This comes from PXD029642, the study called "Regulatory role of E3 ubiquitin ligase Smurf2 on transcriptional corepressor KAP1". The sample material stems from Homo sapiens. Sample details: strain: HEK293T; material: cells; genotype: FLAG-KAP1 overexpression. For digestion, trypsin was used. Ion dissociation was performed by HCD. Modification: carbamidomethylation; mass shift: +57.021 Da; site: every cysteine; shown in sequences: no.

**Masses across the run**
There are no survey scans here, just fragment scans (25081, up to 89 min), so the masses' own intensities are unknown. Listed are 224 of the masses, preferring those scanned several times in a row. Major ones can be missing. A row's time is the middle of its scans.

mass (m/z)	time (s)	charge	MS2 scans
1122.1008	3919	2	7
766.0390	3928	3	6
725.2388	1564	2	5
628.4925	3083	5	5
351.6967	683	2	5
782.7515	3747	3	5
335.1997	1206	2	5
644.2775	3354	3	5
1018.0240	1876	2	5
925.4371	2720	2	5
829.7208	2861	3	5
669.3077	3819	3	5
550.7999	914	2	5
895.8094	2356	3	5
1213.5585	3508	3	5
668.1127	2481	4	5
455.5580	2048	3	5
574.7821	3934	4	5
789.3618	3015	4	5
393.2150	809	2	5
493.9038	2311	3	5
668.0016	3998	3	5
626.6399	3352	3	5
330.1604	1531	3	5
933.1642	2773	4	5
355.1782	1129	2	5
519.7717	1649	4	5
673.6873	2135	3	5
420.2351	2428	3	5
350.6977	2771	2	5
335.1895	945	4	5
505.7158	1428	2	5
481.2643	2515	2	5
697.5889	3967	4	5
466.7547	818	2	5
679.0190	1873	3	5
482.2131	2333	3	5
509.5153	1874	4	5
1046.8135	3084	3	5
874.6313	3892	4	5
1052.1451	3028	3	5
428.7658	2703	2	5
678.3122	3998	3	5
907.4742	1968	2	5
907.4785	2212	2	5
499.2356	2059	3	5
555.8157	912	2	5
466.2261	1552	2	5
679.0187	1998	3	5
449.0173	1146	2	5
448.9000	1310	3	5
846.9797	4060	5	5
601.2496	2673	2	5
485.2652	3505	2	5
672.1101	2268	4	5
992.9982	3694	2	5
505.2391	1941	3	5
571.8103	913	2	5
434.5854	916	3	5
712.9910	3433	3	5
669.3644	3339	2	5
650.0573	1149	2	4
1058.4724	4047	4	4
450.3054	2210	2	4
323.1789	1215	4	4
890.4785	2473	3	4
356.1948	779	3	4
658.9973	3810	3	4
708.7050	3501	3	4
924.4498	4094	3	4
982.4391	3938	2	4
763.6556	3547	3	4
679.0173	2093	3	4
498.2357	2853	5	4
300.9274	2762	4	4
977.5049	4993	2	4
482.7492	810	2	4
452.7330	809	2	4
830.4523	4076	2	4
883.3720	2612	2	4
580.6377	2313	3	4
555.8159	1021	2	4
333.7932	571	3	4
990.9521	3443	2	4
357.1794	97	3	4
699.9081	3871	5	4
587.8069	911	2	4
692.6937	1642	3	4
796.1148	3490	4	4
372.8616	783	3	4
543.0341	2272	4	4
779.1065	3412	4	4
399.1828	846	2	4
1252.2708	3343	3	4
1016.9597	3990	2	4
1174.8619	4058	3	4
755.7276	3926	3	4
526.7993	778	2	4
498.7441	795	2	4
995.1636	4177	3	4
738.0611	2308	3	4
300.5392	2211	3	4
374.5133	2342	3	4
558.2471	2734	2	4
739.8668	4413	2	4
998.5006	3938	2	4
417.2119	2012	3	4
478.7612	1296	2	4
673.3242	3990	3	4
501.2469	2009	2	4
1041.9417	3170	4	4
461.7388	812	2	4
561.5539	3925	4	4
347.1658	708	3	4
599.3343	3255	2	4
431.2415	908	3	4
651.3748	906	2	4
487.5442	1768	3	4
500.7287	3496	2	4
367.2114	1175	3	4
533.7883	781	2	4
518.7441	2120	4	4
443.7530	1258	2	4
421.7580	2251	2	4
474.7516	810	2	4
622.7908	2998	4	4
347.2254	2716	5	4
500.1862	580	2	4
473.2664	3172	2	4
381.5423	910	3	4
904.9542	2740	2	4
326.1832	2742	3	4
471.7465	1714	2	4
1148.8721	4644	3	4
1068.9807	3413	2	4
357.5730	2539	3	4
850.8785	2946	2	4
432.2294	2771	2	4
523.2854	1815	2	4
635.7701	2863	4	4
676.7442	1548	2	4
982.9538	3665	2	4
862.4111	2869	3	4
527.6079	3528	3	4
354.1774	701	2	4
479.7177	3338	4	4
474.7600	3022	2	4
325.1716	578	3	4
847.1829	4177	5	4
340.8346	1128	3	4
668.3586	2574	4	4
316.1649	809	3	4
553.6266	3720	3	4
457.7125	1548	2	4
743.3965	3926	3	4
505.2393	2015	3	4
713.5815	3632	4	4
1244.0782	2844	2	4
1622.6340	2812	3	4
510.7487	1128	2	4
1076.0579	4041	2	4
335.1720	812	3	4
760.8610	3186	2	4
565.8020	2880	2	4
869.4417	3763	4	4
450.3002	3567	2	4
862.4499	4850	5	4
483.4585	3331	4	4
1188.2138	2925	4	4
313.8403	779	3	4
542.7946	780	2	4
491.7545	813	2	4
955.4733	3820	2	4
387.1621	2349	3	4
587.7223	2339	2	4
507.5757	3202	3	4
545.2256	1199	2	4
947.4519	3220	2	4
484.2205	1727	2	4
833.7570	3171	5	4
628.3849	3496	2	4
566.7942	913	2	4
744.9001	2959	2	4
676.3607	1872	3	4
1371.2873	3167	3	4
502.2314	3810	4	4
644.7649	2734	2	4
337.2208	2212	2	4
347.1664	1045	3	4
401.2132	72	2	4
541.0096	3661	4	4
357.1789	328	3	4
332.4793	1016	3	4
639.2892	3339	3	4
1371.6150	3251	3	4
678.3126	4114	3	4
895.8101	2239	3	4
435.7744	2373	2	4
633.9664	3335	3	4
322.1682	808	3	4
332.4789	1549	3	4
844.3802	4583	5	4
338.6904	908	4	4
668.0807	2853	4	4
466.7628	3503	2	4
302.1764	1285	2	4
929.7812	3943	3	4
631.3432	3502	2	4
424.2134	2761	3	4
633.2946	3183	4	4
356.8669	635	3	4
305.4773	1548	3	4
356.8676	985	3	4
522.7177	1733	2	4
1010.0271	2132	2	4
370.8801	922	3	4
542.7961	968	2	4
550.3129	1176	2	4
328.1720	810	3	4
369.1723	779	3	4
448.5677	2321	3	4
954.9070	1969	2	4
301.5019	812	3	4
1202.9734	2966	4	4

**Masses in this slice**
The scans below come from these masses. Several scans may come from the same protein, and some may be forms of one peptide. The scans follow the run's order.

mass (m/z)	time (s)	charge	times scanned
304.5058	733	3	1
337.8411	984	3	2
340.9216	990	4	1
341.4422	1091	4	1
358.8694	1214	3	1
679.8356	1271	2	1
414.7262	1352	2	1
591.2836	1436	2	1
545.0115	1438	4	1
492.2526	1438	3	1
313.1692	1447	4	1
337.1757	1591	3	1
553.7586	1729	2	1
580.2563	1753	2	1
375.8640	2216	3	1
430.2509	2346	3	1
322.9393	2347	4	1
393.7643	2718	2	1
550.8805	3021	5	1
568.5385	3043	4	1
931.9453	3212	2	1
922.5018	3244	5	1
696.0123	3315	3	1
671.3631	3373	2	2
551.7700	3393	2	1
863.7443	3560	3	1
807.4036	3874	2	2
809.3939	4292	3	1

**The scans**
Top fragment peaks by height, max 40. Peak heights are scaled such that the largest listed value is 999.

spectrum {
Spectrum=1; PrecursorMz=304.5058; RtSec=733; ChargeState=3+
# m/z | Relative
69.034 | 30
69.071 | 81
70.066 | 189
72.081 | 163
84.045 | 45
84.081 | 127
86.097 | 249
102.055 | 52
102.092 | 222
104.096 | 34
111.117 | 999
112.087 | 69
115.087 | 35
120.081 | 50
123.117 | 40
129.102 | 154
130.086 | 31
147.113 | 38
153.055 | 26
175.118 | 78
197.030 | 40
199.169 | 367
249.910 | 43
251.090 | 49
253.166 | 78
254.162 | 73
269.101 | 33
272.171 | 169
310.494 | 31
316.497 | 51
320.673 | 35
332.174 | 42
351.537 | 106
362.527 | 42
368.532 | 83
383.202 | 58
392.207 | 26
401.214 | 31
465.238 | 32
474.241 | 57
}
Explained peaks:
175.118: y(1)
272.171: y(2)
401.214: y(3)
383.202: b(3)
320.673: b(5)^2
254.162: y(2)-H2O
102.055: a(1)
70.066: imm P
84.045: imm E-H2O
84.081: imm K-NH3
112.087: imm R-NH3
Putative peptide: EPRKEPR [favoured, 80%]
Protein: CRACD-like protein (CRACDL, Q6NV74), if the peptide is right

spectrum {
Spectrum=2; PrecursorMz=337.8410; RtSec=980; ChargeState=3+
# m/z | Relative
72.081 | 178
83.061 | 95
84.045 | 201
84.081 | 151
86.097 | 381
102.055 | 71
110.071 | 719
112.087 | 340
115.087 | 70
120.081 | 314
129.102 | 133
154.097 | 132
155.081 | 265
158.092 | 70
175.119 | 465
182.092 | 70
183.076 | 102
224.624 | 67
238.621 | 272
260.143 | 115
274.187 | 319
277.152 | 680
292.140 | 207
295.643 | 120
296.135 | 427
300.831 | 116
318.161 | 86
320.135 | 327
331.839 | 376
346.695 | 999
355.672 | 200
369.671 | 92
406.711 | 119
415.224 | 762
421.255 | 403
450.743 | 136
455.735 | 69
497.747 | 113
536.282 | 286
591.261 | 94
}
Explained peaks: no assignments
Putative peptide: no confident match

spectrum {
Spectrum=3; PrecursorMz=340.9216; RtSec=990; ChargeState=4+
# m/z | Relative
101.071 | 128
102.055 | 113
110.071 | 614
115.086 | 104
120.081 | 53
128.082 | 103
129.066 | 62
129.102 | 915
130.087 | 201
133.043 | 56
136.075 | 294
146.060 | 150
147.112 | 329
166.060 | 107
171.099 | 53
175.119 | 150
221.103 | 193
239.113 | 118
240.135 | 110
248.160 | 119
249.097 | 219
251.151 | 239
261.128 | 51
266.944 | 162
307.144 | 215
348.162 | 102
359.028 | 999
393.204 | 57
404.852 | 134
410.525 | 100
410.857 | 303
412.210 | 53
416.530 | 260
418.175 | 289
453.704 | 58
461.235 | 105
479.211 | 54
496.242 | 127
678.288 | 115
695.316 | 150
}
Explained peaks:
147.112: y(1)
307.144: y(2)
695.316: y(5)
348.162: y(5)^2
412.210: y(6)^2
416.530: y(10)^3
251.151: b(2)
129.102: y(1)-H2O
130.087: y(1)-NH3
418.175: y(3)-NH3
678.288: y(5)-NH3
101.071: imm Q
102.055: imm E
110.071: imm H
133.043: imm C(cam)
136.075: imm Y
Putative peptide: LHTGEKPYQCK [favoured, 80%]; alternatively IHTGEKPYQCK [outside chance, 20%]
Protein: Zinc finger protein 555 (ZNF555, Q8NEP9) (or a close relative)

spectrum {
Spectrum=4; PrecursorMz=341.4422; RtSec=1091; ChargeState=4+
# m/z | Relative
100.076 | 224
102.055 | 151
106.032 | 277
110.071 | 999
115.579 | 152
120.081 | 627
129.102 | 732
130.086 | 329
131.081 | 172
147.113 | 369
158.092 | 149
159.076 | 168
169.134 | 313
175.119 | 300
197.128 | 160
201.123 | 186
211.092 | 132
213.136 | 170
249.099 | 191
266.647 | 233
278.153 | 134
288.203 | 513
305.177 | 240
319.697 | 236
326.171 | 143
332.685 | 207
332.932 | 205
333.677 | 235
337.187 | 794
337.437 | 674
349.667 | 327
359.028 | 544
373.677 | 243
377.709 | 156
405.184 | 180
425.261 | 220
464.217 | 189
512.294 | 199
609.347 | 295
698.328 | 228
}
Explained peaks:
175.119: y(1)
288.203: y(2)
425.261: y(3)
213.136: y(3)^2
512.294: y(4)
609.347: y(5)
305.177: y(5)^2
377.709: b(6)^2
158.092: y(1)-NH3
333.677: b(5)-NH3^2
337.187: precursor-NH3^4
110.071: imm H
120.081: imm F
337.437: precursor-NH3^4 M+1
Putative peptide: KRHFNAPSHIR [secure, 99%]
Protein: Large ribosomal subunit protein uL24 (RPL26, P61254)

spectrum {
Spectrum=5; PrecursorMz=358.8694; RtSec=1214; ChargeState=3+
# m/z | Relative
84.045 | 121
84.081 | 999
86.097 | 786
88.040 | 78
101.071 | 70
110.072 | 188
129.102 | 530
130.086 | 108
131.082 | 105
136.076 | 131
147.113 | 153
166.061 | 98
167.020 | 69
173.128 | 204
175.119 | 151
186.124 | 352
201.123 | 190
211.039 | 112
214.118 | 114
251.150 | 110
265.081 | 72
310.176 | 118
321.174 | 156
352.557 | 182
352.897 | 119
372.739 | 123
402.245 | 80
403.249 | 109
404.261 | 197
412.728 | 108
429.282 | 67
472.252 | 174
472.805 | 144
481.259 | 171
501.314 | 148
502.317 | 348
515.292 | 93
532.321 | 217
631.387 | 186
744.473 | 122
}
Explained peaks:
147.113: y(1)
310.176: y(2)
412.728: y(7)^2
481.259: y(8)^2
321.174: y(8)^3
251.150: b(2)
129.102: y(1)-H2O
130.086: y(1)-NH3
472.252: y(8)-H2O^2
84.081: imm K-NH3
86.097: imm L/I
88.040: imm D
110.072: imm H
136.076: imm Y
Putative peptide: IHTGDKLYK [secure, 99%]
Protein: Zinc finger protein 57 (ZNF57, Q68EA5) (or a close relative)

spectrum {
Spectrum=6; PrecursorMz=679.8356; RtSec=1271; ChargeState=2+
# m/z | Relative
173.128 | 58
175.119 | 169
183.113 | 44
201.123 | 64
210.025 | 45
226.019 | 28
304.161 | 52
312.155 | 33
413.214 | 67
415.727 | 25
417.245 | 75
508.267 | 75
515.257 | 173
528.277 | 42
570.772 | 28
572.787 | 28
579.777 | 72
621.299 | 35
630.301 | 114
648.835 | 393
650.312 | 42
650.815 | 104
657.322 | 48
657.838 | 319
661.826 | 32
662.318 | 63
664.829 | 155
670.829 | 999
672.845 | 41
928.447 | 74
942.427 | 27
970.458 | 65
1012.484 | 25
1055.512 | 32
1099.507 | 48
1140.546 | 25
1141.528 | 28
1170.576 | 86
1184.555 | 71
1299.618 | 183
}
Explained peaks:
175.119: y(1)
304.161: y(2)
417.245: y(3)
942.427: b(6)
1055.512: b(7)
1184.555: b(8)
312.155: b(4)-H2O^2
670.829: precursor-H2O^2
Putative peptide: RY(+79.97)IKDWLER [outside chance, 25%]

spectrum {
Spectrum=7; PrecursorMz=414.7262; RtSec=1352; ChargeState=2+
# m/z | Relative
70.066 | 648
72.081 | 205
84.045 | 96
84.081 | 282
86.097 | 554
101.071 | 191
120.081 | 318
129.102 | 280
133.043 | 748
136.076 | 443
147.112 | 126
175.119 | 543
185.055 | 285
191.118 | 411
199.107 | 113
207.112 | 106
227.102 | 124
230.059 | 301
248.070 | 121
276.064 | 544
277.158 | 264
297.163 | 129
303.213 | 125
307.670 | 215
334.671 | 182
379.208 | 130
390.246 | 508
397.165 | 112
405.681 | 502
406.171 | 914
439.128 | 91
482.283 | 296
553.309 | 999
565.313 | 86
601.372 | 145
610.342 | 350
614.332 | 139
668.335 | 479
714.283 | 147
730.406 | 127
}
Explained peaks:
175.119: y(1)
482.283: y(4)
610.342: y(5)
379.208: y(6)^2
297.163: y(5)-NH3^2
191.118: a(2)
84.045: imm Q-NH3
86.097: imm L/I
101.071: imm Q
120.081: imm F
Putative peptide: AFQGHLR [secure, 99%]
Protein: Zinc finger protein 57 (ZNF57, Q68EA5)

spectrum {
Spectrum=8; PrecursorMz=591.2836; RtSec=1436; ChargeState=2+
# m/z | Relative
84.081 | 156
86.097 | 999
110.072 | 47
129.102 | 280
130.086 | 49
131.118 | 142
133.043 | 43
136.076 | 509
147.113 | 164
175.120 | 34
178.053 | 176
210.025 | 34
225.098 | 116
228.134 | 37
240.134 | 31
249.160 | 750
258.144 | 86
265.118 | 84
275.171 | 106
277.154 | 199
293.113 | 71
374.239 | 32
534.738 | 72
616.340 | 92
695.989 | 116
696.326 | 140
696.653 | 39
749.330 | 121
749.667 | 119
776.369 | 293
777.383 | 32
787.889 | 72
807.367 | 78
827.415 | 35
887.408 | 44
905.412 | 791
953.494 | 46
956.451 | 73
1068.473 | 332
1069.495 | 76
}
Explained peaks:
147.113: y(1)
275.171: y(2)
374.239: y(3)
616.340: y(5)
776.369: y(6)
905.412: y(7)
1068.473: y(8)
534.738: y(8)^2
277.154: b(2)
129.102: y(1)-H2O
130.086: y(1)-NH3
258.144: y(2)-NH3
887.408: y(7)-H2O
249.160: a(2)
228.134: int. QV
265.118: int. YE-CO
293.113: int. YE
84.081: imm K-NH3
86.097: imm L/I
133.043: imm C(cam)
136.076: imm Y
Putative peptide: IYECNQVQK [secure, 99%]
Protein: Zinc finger protein 766 (ZNF766, Q5HY98)

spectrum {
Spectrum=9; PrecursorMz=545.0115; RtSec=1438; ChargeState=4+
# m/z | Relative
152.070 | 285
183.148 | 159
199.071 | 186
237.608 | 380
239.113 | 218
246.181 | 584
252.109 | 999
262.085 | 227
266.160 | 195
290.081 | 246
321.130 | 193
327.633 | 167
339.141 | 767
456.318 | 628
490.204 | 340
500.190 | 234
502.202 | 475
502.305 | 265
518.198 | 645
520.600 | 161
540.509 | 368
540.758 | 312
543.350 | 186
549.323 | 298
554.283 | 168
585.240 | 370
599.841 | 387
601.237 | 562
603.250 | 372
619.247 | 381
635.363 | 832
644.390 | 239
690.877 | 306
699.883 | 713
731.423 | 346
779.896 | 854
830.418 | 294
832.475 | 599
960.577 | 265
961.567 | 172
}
Explained peaks: no assignments
Putative peptide: no peptide assigned

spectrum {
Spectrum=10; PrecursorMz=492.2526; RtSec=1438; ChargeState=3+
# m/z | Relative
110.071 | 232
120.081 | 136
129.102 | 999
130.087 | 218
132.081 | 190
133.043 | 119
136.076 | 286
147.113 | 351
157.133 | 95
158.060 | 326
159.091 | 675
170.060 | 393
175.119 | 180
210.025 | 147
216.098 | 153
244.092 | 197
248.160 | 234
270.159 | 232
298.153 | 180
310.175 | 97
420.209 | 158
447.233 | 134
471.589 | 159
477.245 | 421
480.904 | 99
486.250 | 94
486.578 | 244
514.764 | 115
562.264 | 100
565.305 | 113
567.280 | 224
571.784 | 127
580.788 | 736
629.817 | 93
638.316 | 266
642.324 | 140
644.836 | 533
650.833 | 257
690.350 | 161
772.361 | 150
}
Explained peaks:
147.113: y(1)
310.175: y(2)
447.233: y(3)
562.264: y(4)
690.350: y(5)
580.788: y(9)^2
644.836: y(10)^2
514.764: b(8)^2
129.102: y(1)-H2O
130.087: y(1)-NH3
571.784: y(9)-H2O^2
298.153: b(2)-NH3
486.250: precursor-H2O^3
486.578: precursor-NH3^3
216.098: int. DQ-CO
244.092: int. DQ
110.071: imm H
136.076: imm Y
159.091: imm W
Putative peptide: WKDQNIKDHYK [secure, 99%]
Protein: Zinc finger protein 136 (ZNF136, P52737)

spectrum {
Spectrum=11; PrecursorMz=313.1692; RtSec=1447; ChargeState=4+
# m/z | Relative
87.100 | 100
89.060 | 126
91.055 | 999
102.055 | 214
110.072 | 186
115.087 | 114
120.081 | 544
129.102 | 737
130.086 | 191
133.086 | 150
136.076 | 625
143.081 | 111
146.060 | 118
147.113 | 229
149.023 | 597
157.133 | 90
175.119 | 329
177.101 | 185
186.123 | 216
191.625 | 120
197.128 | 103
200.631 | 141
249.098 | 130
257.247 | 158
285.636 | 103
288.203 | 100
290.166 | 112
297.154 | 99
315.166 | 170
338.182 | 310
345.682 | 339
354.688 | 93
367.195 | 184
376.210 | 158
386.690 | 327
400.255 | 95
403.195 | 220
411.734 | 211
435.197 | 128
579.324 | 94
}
Explained peaks:
147.113: y(1)
579.324: y(4)
290.166: y(4)^2
354.688: y(5)^2
186.123: b(2)
315.166: b(3)
129.102: y(1)-H2O
130.086: y(1)-NH3
345.682: y(5)-H2O^2
403.195: y(6)-NH3^2
297.154: b(3)-H2O
102.055: imm E
120.081: imm F
Putative peptide: GKELNEFREK [secure, 99%]
Protein: Prefoldin subunit 2 (PFDN2, Q9UHV9)

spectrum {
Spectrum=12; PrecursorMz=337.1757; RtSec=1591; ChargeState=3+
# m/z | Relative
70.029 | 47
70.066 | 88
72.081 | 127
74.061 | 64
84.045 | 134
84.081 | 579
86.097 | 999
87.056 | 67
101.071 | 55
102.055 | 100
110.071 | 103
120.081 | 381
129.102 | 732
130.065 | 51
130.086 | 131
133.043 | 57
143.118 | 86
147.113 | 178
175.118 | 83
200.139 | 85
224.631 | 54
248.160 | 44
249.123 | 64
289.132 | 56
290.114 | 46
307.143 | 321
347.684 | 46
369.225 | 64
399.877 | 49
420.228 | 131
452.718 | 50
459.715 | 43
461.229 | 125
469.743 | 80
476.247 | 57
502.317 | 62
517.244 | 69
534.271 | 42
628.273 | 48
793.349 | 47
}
Explained peaks:
147.113: y(1)
74.061: y(1)^2
307.143: y(2)
420.228: y(3)
534.271: y(4)
469.743: y(7)^2
200.139: b(2)
476.247: b(4)
129.102: y(1)-H2O
130.086: y(1)-NH3
289.132: y(2)-H2O
290.114: y(2)-NH3
517.244: y(4)-NH3
793.349: y(6)-NH3
461.229: y(7)-NH3^2
84.045: imm E-H2O
84.081: imm K-NH3
86.097: imm L/I
87.056: imm N
102.055: imm E
120.081: imm F
133.043: imm C(cam)
Putative peptide: AKFENLCK [secure, 99%]
Protein: Heat shock protein HSP 90-beta (HSP90AB1, P08238) (or a close relative)

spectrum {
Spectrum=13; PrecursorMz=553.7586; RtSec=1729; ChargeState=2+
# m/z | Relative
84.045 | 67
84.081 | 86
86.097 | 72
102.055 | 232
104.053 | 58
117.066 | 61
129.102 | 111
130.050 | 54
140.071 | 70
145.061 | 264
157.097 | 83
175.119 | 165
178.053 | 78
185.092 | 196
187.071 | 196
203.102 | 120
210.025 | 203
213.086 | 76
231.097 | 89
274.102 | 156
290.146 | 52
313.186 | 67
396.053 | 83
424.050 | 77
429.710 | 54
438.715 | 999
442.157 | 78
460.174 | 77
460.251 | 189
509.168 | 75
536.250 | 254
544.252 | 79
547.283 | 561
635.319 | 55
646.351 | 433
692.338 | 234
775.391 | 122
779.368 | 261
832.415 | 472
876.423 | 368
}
Explained peaks:
175.119: y(1)
536.250: y(4)
635.319: y(5)
692.338: y(6)
779.368: y(7)
876.423: y(8)
438.715: y(8)^2
231.097: b(2)
429.710: y(8)-H2O^2
213.086: b(2)-H2O
102.055: a(1)
203.102: a(2)
117.066: int. SG-CO
129.102: int. GV-CO
145.061: int. SG
157.097: int. GV
185.092: int. PS
84.045: imm E-H2O
104.053: imm M
Putative peptide: ETPSGVTMER [secure, 99%]
Protein: Zinc finger protein 317 (ZNF317, Q96PQ6)

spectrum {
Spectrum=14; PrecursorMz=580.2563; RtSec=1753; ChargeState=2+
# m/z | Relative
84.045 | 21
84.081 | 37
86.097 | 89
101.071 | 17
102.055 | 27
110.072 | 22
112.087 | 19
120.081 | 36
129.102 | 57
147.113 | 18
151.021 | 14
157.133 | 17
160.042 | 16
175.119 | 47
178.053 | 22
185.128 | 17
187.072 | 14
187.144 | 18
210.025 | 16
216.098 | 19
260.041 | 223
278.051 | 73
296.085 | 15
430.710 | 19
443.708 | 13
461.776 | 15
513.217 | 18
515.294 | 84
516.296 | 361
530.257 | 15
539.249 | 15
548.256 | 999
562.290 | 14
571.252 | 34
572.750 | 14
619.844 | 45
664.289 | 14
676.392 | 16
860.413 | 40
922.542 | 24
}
Explained peaks: no assignments
Putative peptide: none found

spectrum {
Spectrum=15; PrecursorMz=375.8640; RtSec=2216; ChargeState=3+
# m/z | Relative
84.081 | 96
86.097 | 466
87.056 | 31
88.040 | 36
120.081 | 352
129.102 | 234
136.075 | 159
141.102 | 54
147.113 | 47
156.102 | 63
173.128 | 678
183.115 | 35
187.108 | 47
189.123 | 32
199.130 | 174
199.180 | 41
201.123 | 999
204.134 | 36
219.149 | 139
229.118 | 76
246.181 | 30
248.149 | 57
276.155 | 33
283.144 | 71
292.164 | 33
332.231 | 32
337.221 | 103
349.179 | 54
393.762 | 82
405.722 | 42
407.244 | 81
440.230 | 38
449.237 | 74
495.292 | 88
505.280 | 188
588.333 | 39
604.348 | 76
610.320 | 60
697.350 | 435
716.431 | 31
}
Explained peaks:
147.113: y(1)
204.134: y(2)
332.231: y(3)
495.292: y(4)
248.149: y(4)^2
610.320: y(5)
697.350: y(6)
349.179: y(6)^2
405.722: y(7)^2
449.237: y(8)^2
229.118: b(2)
129.102: y(1)-H2O
187.108: y(2)-NH3
440.230: y(8)-H2O^2
88.040: a(1)
201.123: a(2)
292.164: int. YK
84.081: imm K-NH3
86.097: imm L/I
136.075: imm Y
Putative peptide: DISLSDYKGK [secure, 99%]
Protein: Peroxiredoxin-1 (PRDX1, Q06830)

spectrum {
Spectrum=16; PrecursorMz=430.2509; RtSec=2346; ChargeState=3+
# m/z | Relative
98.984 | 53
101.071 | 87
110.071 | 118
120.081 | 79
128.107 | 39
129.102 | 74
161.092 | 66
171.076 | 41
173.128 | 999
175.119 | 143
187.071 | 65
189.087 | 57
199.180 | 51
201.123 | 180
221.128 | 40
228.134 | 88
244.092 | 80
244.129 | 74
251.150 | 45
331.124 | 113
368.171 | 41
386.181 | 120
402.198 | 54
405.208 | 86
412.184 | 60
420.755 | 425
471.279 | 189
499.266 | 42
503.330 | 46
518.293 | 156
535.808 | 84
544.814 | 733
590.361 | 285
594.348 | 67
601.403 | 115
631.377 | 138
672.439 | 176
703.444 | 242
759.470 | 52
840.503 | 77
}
Explained peaks:
175.119: y(1)
503.330: y(4)
590.361: y(5)
703.444: y(6)
840.503: y(7)
420.755: y(7)^2
471.279: y(8)^2
544.814: y(9)^2
594.348: y(10)^2
201.123: b(2)
535.808: y(9)-H2O^2
173.128: a(2)
251.150: int. HL
368.171: int. FTH-H2O
386.181: int. FTH
499.266: int. FTHL
110.071: imm H
120.081: imm F
Putative peptide: TVFTHLSSLKR [secure, 99%]
Protein: Zinc finger protein 57 (ZNF57, Q68EA5)

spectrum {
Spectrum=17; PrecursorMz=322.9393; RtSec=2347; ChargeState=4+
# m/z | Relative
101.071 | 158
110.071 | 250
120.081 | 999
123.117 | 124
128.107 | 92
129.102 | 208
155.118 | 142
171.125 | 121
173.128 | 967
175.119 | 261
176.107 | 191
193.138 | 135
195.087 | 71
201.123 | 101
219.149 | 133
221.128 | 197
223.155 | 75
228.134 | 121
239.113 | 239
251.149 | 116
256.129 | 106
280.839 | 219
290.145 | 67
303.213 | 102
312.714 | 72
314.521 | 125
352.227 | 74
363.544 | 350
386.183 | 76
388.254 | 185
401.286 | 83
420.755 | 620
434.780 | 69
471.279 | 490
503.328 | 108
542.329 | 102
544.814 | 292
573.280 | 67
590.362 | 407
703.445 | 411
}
The same neutral mass as scan 16, in a different charge state and at about the same time. Shared peaks include scan 16's b(2), y(1), y(4), y(5), y(6), y(7)^2, y(8)^2 and y(9)^2.
Explained peaks:
175.119: y(1)
303.213: y(2)
503.328: y(4)
590.362: y(5)
703.445: y(6)
352.227: y(6)^2
420.755: y(7)^2
280.839: y(7)^3
471.279: y(8)^2
314.521: y(8)^3
544.814: y(9)^2
363.544: y(9)^3
201.123: b(2)
173.128: a(2)
223.155: int. HL-CO
239.113: int. TH
251.149: int. HL
386.183: int. FTH
110.071: imm H
120.081: imm F
Putative peptide: TVFTHLSSLKR [secure, 99%]
Protein: Zinc finger protein 57 (ZNF57, Q68EA5)

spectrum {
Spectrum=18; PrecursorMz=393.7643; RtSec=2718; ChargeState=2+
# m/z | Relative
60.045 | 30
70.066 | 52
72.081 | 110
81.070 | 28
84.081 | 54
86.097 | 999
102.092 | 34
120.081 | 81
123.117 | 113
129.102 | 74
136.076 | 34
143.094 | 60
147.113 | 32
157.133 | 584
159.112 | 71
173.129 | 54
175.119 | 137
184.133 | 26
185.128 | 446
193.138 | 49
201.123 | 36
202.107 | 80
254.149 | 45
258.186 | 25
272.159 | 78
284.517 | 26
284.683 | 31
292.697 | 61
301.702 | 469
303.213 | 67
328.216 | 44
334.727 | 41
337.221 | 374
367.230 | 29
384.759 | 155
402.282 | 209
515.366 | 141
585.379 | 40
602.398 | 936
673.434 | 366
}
Explained peaks:
147.113: y(1)
303.213: y(2)
402.282: y(3)
515.366: y(4)
258.186: y(4)^2
602.398: y(5)
301.702: y(5)^2
673.434: y(6)
337.221: y(6)^2
185.128: b(2)
272.159: b(3)
129.102: y(1)-H2O
292.697: y(5)-H2O^2
328.216: y(6)-H2O^2
254.149: b(3)-H2O
367.230: b(4)-H2O
157.133: a(2)
384.759: precursor-H2O^2
173.129: int. SL-CO
201.123: int. SL
60.045: imm S
72.081: imm V
84.081: imm K-NH3
86.097: imm L/I
Putative peptide: IASLVRK [secure, 99%]
Protein: Uncharacterized protein C4orf50 (C4orf50, Q6ZRC1)

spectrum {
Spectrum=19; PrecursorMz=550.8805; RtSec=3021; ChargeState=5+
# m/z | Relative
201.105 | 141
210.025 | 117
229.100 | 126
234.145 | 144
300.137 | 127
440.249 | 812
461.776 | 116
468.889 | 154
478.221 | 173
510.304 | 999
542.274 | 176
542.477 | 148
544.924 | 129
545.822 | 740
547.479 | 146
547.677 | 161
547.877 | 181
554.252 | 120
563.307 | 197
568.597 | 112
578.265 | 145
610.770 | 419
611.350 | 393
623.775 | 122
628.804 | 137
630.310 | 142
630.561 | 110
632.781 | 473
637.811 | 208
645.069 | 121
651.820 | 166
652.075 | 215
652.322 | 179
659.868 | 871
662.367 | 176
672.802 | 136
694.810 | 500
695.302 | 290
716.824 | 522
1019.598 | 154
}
Explained peaks: no assignments
Putative peptide: unidentified

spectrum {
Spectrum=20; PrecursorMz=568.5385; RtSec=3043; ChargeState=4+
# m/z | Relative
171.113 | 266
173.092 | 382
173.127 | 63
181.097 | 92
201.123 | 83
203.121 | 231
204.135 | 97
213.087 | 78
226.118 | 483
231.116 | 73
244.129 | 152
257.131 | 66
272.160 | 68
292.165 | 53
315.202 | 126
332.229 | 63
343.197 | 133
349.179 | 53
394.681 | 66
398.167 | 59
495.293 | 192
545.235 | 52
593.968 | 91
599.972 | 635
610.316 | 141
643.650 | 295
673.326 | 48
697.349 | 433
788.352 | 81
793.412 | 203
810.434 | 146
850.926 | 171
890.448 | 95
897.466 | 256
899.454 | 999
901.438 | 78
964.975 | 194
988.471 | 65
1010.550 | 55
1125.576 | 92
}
Against scan 15, the neutral mass is about 1145.55 Da heavier. Shared peaks include that scan's y(2), y(3), y(4), y(5), y(6) and y(6)^2.
Explained peaks:
204.135: y(2)
332.229: y(3)
495.293: y(4)
610.316: y(5)
697.349: y(6)
349.179: y(6)^2
810.434: y(7)
897.466: y(8)
1010.550: y(9)
1125.576: y(10)
793.412: y(14)^2
850.926: y(15)^2
899.454: y(16)^2
599.972: y(16)^3
964.975: y(17)^2
643.650: y(17)^3
173.092: b(2)
244.129: b(3)
343.197: b(4)
315.202: y(3)-NH3
890.448: y(16)-H2O^2
226.118: b(3)-H2O
171.113: int. AV
173.127: int. IS-CO
201.123: int. IS
203.121: int. VM-CO
213.087: int. PD
231.116: int. VM
272.160: int. TAV
292.165: int. YK
398.167: int. PDGQ
545.235: int. PDGQF
673.326: int. PDGQFK
Putative peptide: ATAVMPDGQFKDISLSDYKGK [secure, 99%]
Protein: Peroxiredoxin-1 (PRDX1, Q06830)

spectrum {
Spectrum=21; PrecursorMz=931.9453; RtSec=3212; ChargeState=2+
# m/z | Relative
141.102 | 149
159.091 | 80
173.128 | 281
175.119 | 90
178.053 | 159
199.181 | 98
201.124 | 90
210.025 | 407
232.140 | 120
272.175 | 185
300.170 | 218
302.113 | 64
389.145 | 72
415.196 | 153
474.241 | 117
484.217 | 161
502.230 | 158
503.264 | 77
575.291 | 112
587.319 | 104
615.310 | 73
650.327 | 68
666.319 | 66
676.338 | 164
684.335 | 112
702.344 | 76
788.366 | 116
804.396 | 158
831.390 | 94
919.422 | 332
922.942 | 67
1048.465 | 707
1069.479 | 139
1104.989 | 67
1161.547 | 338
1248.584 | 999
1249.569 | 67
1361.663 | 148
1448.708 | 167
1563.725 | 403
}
Explained peaks:
175.119: y(1)
232.140: y(2)
474.241: y(4)
575.291: y(5)
676.338: y(6)
804.396: y(7)
919.422: y(8)
1048.465: y(9)
1161.547: y(10)
1248.584: y(11)
1361.663: y(12)
1448.708: y(13)
1563.725: y(14)
300.170: b(2)
415.196: b(3)
502.230: b(4)
615.310: b(5)
702.344: b(6)
484.217: b(4)-H2O
684.335: b(6)-H2O
272.175: a(2)
587.319: a(5)
922.942: precursor-H2O^2
173.128: int. SL-CO
201.124: int. SL
302.113: int. WD
389.145: int. WDS
159.091: imm W
Putative peptide: IWDSLSIEDQTTNQGR [secure, 99%]
Protein: Zinc finger protein 555 (ZNF555, Q8NEP9)

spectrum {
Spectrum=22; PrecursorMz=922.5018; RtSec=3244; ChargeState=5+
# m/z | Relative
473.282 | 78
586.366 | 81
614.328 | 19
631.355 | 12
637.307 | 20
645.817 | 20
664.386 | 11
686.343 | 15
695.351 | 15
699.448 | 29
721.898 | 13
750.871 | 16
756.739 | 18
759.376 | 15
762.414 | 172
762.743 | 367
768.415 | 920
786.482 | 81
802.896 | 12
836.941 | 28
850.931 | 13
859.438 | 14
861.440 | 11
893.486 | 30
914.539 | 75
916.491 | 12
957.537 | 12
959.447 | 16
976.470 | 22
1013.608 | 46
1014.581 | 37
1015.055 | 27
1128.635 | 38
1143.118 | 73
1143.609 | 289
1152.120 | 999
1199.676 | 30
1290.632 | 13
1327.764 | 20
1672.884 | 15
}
Explained peaks: no assignments
Putative peptide: no reliable match

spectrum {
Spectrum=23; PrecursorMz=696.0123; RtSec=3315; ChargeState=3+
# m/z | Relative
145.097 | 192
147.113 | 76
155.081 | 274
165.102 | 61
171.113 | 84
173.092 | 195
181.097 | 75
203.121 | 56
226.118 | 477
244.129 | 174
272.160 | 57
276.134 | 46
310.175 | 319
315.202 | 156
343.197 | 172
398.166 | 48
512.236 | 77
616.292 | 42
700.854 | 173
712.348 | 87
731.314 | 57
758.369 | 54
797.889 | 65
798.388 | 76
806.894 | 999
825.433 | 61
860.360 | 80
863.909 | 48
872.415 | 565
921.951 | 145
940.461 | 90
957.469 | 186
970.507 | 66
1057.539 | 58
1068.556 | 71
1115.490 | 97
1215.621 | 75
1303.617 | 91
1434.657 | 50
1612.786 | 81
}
Against scan 20, this peptide measures about 185.11 Da lighter. Shared peaks include that scan's b(2), b(3) and b(4). Moved by the same mass: that scan's y(4) to 310.175 (y(2) here), y(6) to 512.236 (y(4) here), y(8) to 712.348 (y(6) here), y(9) to 825.433 (y(7) here), y(10) to 940.461 (y(8) here).
Explained peaks:
147.113: y(1)
310.175: y(2)
512.236: y(4)
712.348: y(6)
825.433: y(7)
940.461: y(8)
1068.556: y(9)
1215.621: y(10)
700.854: y(12)^2
758.369: y(13)^2
1612.786: y(14)
806.894: y(14)^2
872.415: y(15)^2
921.951: y(16)^2
957.469: y(17)^2
173.092: b(2)
244.129: b(3)
343.197: b(4)
797.889: y(14)-H2O^2
798.388: y(14)-NH3^2
863.909: y(15)-NH3^2
155.081: b(2)-H2O
226.118: b(3)-H2O
145.097: a(2)
315.202: a(4)
171.113: int. AV
272.160: int. TAV
276.134: int. QF
398.166: int. PDGQ
Putative peptide: ATAVMPDGQFKDISLSDYK [secure, 99%]
Protein: Peroxiredoxin-1 (PRDX1, Q06830)

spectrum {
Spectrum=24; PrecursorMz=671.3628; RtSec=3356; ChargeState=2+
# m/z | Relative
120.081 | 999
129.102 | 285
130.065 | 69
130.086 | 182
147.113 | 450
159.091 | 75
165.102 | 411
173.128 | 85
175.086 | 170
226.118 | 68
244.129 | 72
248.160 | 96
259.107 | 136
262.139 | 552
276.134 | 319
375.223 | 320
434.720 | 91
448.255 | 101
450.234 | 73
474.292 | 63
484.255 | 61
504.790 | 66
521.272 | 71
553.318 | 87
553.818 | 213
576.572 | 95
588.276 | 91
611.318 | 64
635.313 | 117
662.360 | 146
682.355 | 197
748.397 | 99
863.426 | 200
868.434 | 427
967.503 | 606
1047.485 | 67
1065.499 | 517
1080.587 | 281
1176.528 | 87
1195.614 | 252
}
Explained peaks:
147.113: y(1)
375.223: y(3)
474.292: y(4)
868.434: b(7)
434.720: b(7)^2
967.503: b(8)
484.255: b(8)^2
1195.614: b(10)
129.102: y(1)-H2O
130.086: y(1)-NH3
662.360: precursor-H2O^2
Putative peptide: KVM(+15.99)HLQDVEVK [outside chance, 25%]
Protein: E3 ubiquitin-protein ligase TRIM4 (TRIM4, Q9C037), if the peptide is right

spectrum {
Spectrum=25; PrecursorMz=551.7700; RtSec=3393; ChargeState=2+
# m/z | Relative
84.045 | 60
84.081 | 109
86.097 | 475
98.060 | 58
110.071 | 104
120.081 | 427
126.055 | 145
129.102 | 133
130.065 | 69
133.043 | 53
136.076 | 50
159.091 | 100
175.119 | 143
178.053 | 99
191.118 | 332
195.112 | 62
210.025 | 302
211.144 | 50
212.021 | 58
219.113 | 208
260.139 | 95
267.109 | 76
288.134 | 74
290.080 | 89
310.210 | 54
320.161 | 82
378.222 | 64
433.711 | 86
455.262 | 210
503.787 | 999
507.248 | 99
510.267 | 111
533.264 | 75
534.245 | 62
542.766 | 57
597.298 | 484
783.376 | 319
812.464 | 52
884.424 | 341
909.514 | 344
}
Explained peaks:
175.119: y(1)
510.267: y(4)
597.298: y(5)
783.376: y(6)
884.424: y(7)
219.113: b(2)
320.161: b(3)
433.711: y(7)-H2O^2
507.248: y(8)-H2O^2
191.118: a(2)
542.766: precursor-H2O^2
260.139: int. TW-CO
288.134: int. TW
120.081: imm F
159.091: imm W
Putative peptide: AFTWSSTFR [secure, 99%]
Protein: Zinc finger protein 57 (ZNF57, Q68EA5)

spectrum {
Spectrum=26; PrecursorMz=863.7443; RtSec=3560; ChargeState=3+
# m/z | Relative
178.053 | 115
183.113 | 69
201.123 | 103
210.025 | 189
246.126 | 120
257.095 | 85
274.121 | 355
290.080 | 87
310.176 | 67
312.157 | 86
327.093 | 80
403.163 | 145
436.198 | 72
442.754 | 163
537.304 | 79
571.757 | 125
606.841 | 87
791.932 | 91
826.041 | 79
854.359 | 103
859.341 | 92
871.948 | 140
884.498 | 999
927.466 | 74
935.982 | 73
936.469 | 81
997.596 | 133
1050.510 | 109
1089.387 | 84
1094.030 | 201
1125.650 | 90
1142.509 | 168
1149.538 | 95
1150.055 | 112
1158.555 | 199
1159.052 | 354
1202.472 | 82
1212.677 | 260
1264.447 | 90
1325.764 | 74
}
Explained peaks:
310.176: y(2)
537.304: y(4)
884.498: y(7)
442.754: y(7)^2
997.596: y(8)
1125.650: y(9)
1212.677: y(10)
606.841: y(10)^2
1325.764: y(11)
791.932: y(14)^2
871.948: y(15)^2
935.982: y(16)^2
1050.510: y(18)^2
1094.030: y(19)^2
1158.555: y(20)^2
826.041: y(21)^3
274.121: b(2)
403.163: b(3)
1264.447: b(11)
927.466: y(16)-NH3^2
1149.538: y(20)-H2O^2
1150.055: y(20)-NH3^2
246.126: a(2)
183.113: int. LS-H2O
201.123: int. LS
290.080: int. CE
1159.052: y(20)^2 M+1
Putative peptide: LCESNDQCGEALSQIPHLNLYK [secure, 99%]
Protein: Zinc finger protein 555 (ZNF555, Q8NEP9)

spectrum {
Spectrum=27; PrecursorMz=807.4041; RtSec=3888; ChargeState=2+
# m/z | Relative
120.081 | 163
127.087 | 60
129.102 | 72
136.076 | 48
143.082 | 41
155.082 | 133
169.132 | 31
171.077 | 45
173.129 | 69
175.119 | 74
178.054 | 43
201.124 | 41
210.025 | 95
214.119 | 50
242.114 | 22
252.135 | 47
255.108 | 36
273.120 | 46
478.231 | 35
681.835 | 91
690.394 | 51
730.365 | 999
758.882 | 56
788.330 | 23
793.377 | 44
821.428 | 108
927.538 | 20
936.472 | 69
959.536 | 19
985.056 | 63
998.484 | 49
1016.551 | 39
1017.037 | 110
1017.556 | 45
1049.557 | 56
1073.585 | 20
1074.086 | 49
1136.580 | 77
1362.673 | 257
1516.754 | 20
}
Explained peaks:
175.119: y(1)
690.394: y(6)
821.428: y(7)
936.472: y(8)
1049.557: y(9)
1136.580: y(10)
1362.673: y(12)
681.835: y(12)^2
730.365: y(13)^2
1516.754: y(14)
758.882: y(14)^2
155.082: b(2)
252.135: b(3)
478.231: b(5)
793.377: b(8)
127.087: a(2)
173.129: int. SL-CO
201.124: int. SL
120.081: imm F
Putative peptide: PGPPESLDMGPLTFR [secure, 99%]
Protein: Isoform 2 of Zinc finger protein 493 (ZNF493, Q6ZR52-2) (or a close relative)

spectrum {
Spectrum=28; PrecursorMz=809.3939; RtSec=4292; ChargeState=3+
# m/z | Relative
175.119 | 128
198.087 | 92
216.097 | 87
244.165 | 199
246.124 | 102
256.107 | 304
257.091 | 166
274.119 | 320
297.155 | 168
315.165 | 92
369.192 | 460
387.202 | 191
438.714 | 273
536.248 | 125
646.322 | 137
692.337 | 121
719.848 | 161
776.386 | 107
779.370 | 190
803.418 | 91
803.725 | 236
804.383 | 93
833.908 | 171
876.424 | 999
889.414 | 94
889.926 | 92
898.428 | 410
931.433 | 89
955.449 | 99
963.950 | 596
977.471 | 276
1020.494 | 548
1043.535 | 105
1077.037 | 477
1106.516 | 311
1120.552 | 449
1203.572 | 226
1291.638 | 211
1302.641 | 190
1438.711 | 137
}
Relative to scan 13, the neutral mass is about 1319.66 Da heavier. Recurring here: that scan's y(1), y(4), y(6), y(7), y(8) and y(8)^2.
Explained peaks:
175.119: y(1)
536.248: y(4)
692.337: y(6)
779.370: y(7)
876.424: y(8)
438.714: y(8)^2
977.471: y(9)
1106.516: y(10)
1291.638: y(12)
646.322: y(12)^2
1438.711: y(13)
719.848: y(13)^2
776.386: y(14)^2
833.908: y(15)^2
898.428: y(16)^2
963.950: y(17)^2
1020.494: y(18)^2
1077.037: y(19)^2
1120.552: y(20)^2
274.119: b(2)
387.202: b(3)
889.414: y(16)-H2O^2
889.926: y(16)-NH3^2
955.449: y(17)-NH3^2
256.107: b(2)-H2O
369.192: b(3)-H2O
1302.641: b(11)-H2O
246.124: a(2)
803.725: precursor-NH3^3
297.155: int. GKE-H2O
315.165: int. GKE
Putative peptide: WSLLMEDIFGKETPSGVTMER [secure, 99%]
Protein: Zinc finger protein 317 (ZNF317, Q96PQ6)

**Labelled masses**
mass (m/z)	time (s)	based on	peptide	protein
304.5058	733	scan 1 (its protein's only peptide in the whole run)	EPRKEPR (uncertain)	CRACDL, if the peptide is right (rests on one peptide)
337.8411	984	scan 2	not assigned	-
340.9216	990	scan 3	LHTGEKPYQCK (I or L uncertain)	ZNF555 (or a close relative)
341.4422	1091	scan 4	KRHFNAPSHIR	RPL26
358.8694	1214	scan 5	IHTGDKLYK	ZNF57 (or a close relative)
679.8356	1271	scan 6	RY(+79.97)IKDWLER (only a guess)	-
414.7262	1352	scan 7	AFQGHLR	ZNF57
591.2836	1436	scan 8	IYECNQVQK	ZNF766
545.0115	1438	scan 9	not assigned	-
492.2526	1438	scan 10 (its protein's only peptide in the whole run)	WKDQNIKDHYK	ZNF136 (rests on one peptide)
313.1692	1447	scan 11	GKELNEFREK	PFDN2
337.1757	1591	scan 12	AKFENLCK	HSP90AB1 (or a close relative)
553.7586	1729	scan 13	ETPSGVTMER	ZNF317
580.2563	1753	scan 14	not assigned	-
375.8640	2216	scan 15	DISLSDYKGK	PRDX1
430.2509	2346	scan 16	TVFTHLSSLKR	ZNF57
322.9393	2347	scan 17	TVFTHLSSLKR	ZNF57
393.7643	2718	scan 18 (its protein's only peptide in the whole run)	IASLVRK	C4orf50 (rests on one peptide)
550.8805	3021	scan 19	not assigned	-
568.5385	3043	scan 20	ATAVMPDGQFKDISLSDYKGK	PRDX1
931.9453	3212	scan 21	IWDSLSIEDQTTNQGR	ZNF555
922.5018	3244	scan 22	not assigned	-
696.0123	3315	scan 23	ATAVMPDGQFKDISLSDYK	PRDX1
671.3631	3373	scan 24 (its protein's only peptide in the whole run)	KVM(+15.99)HLQDVEVK (only a guess)	TRIM4, if the peptide is right (rests on one peptide)
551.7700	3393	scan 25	AFTWSSTFR	ZNF57
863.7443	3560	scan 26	LCESNDQCGEALSQIPHLNLYK	ZNF555
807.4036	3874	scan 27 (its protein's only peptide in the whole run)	PGPPESLDMGPLTFR	ZNF493 (or a close relative) (rests on one peptide)
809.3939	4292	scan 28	WSLLMEDIFGKETPSGVTMER	ZNF317

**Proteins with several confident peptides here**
- Scans 3, 21 and 26: 3 peptides of Zinc finger protein 555 (ZNF555, Q8NEP9). These scans cover residues 87-102, 113-134 and 557-567 of its 628 residues. 1 of the peptides could also come from a close relative.
- Scans 5, 7, 16, 17 and 25: 4 peptides of Zinc finger protein 57 (ZNF57, Q68EA5). These scans cover residues 147-157, 329-337, 372-380 and 462-468 of its 555 residues. 1 of the peptides could also come from a close relative.
- Scans 13 and 28: 2 peptides of Zinc finger protein 317 (ZNF317, Q96PQ6). These scans cover residues 138-158 of its 595 residues.
- Scans 15, 20 and 23: 3 peptides of Peroxiredoxin-1 (PRDX1, Q06830). These scans cover residues 17-37 of its 199 residues.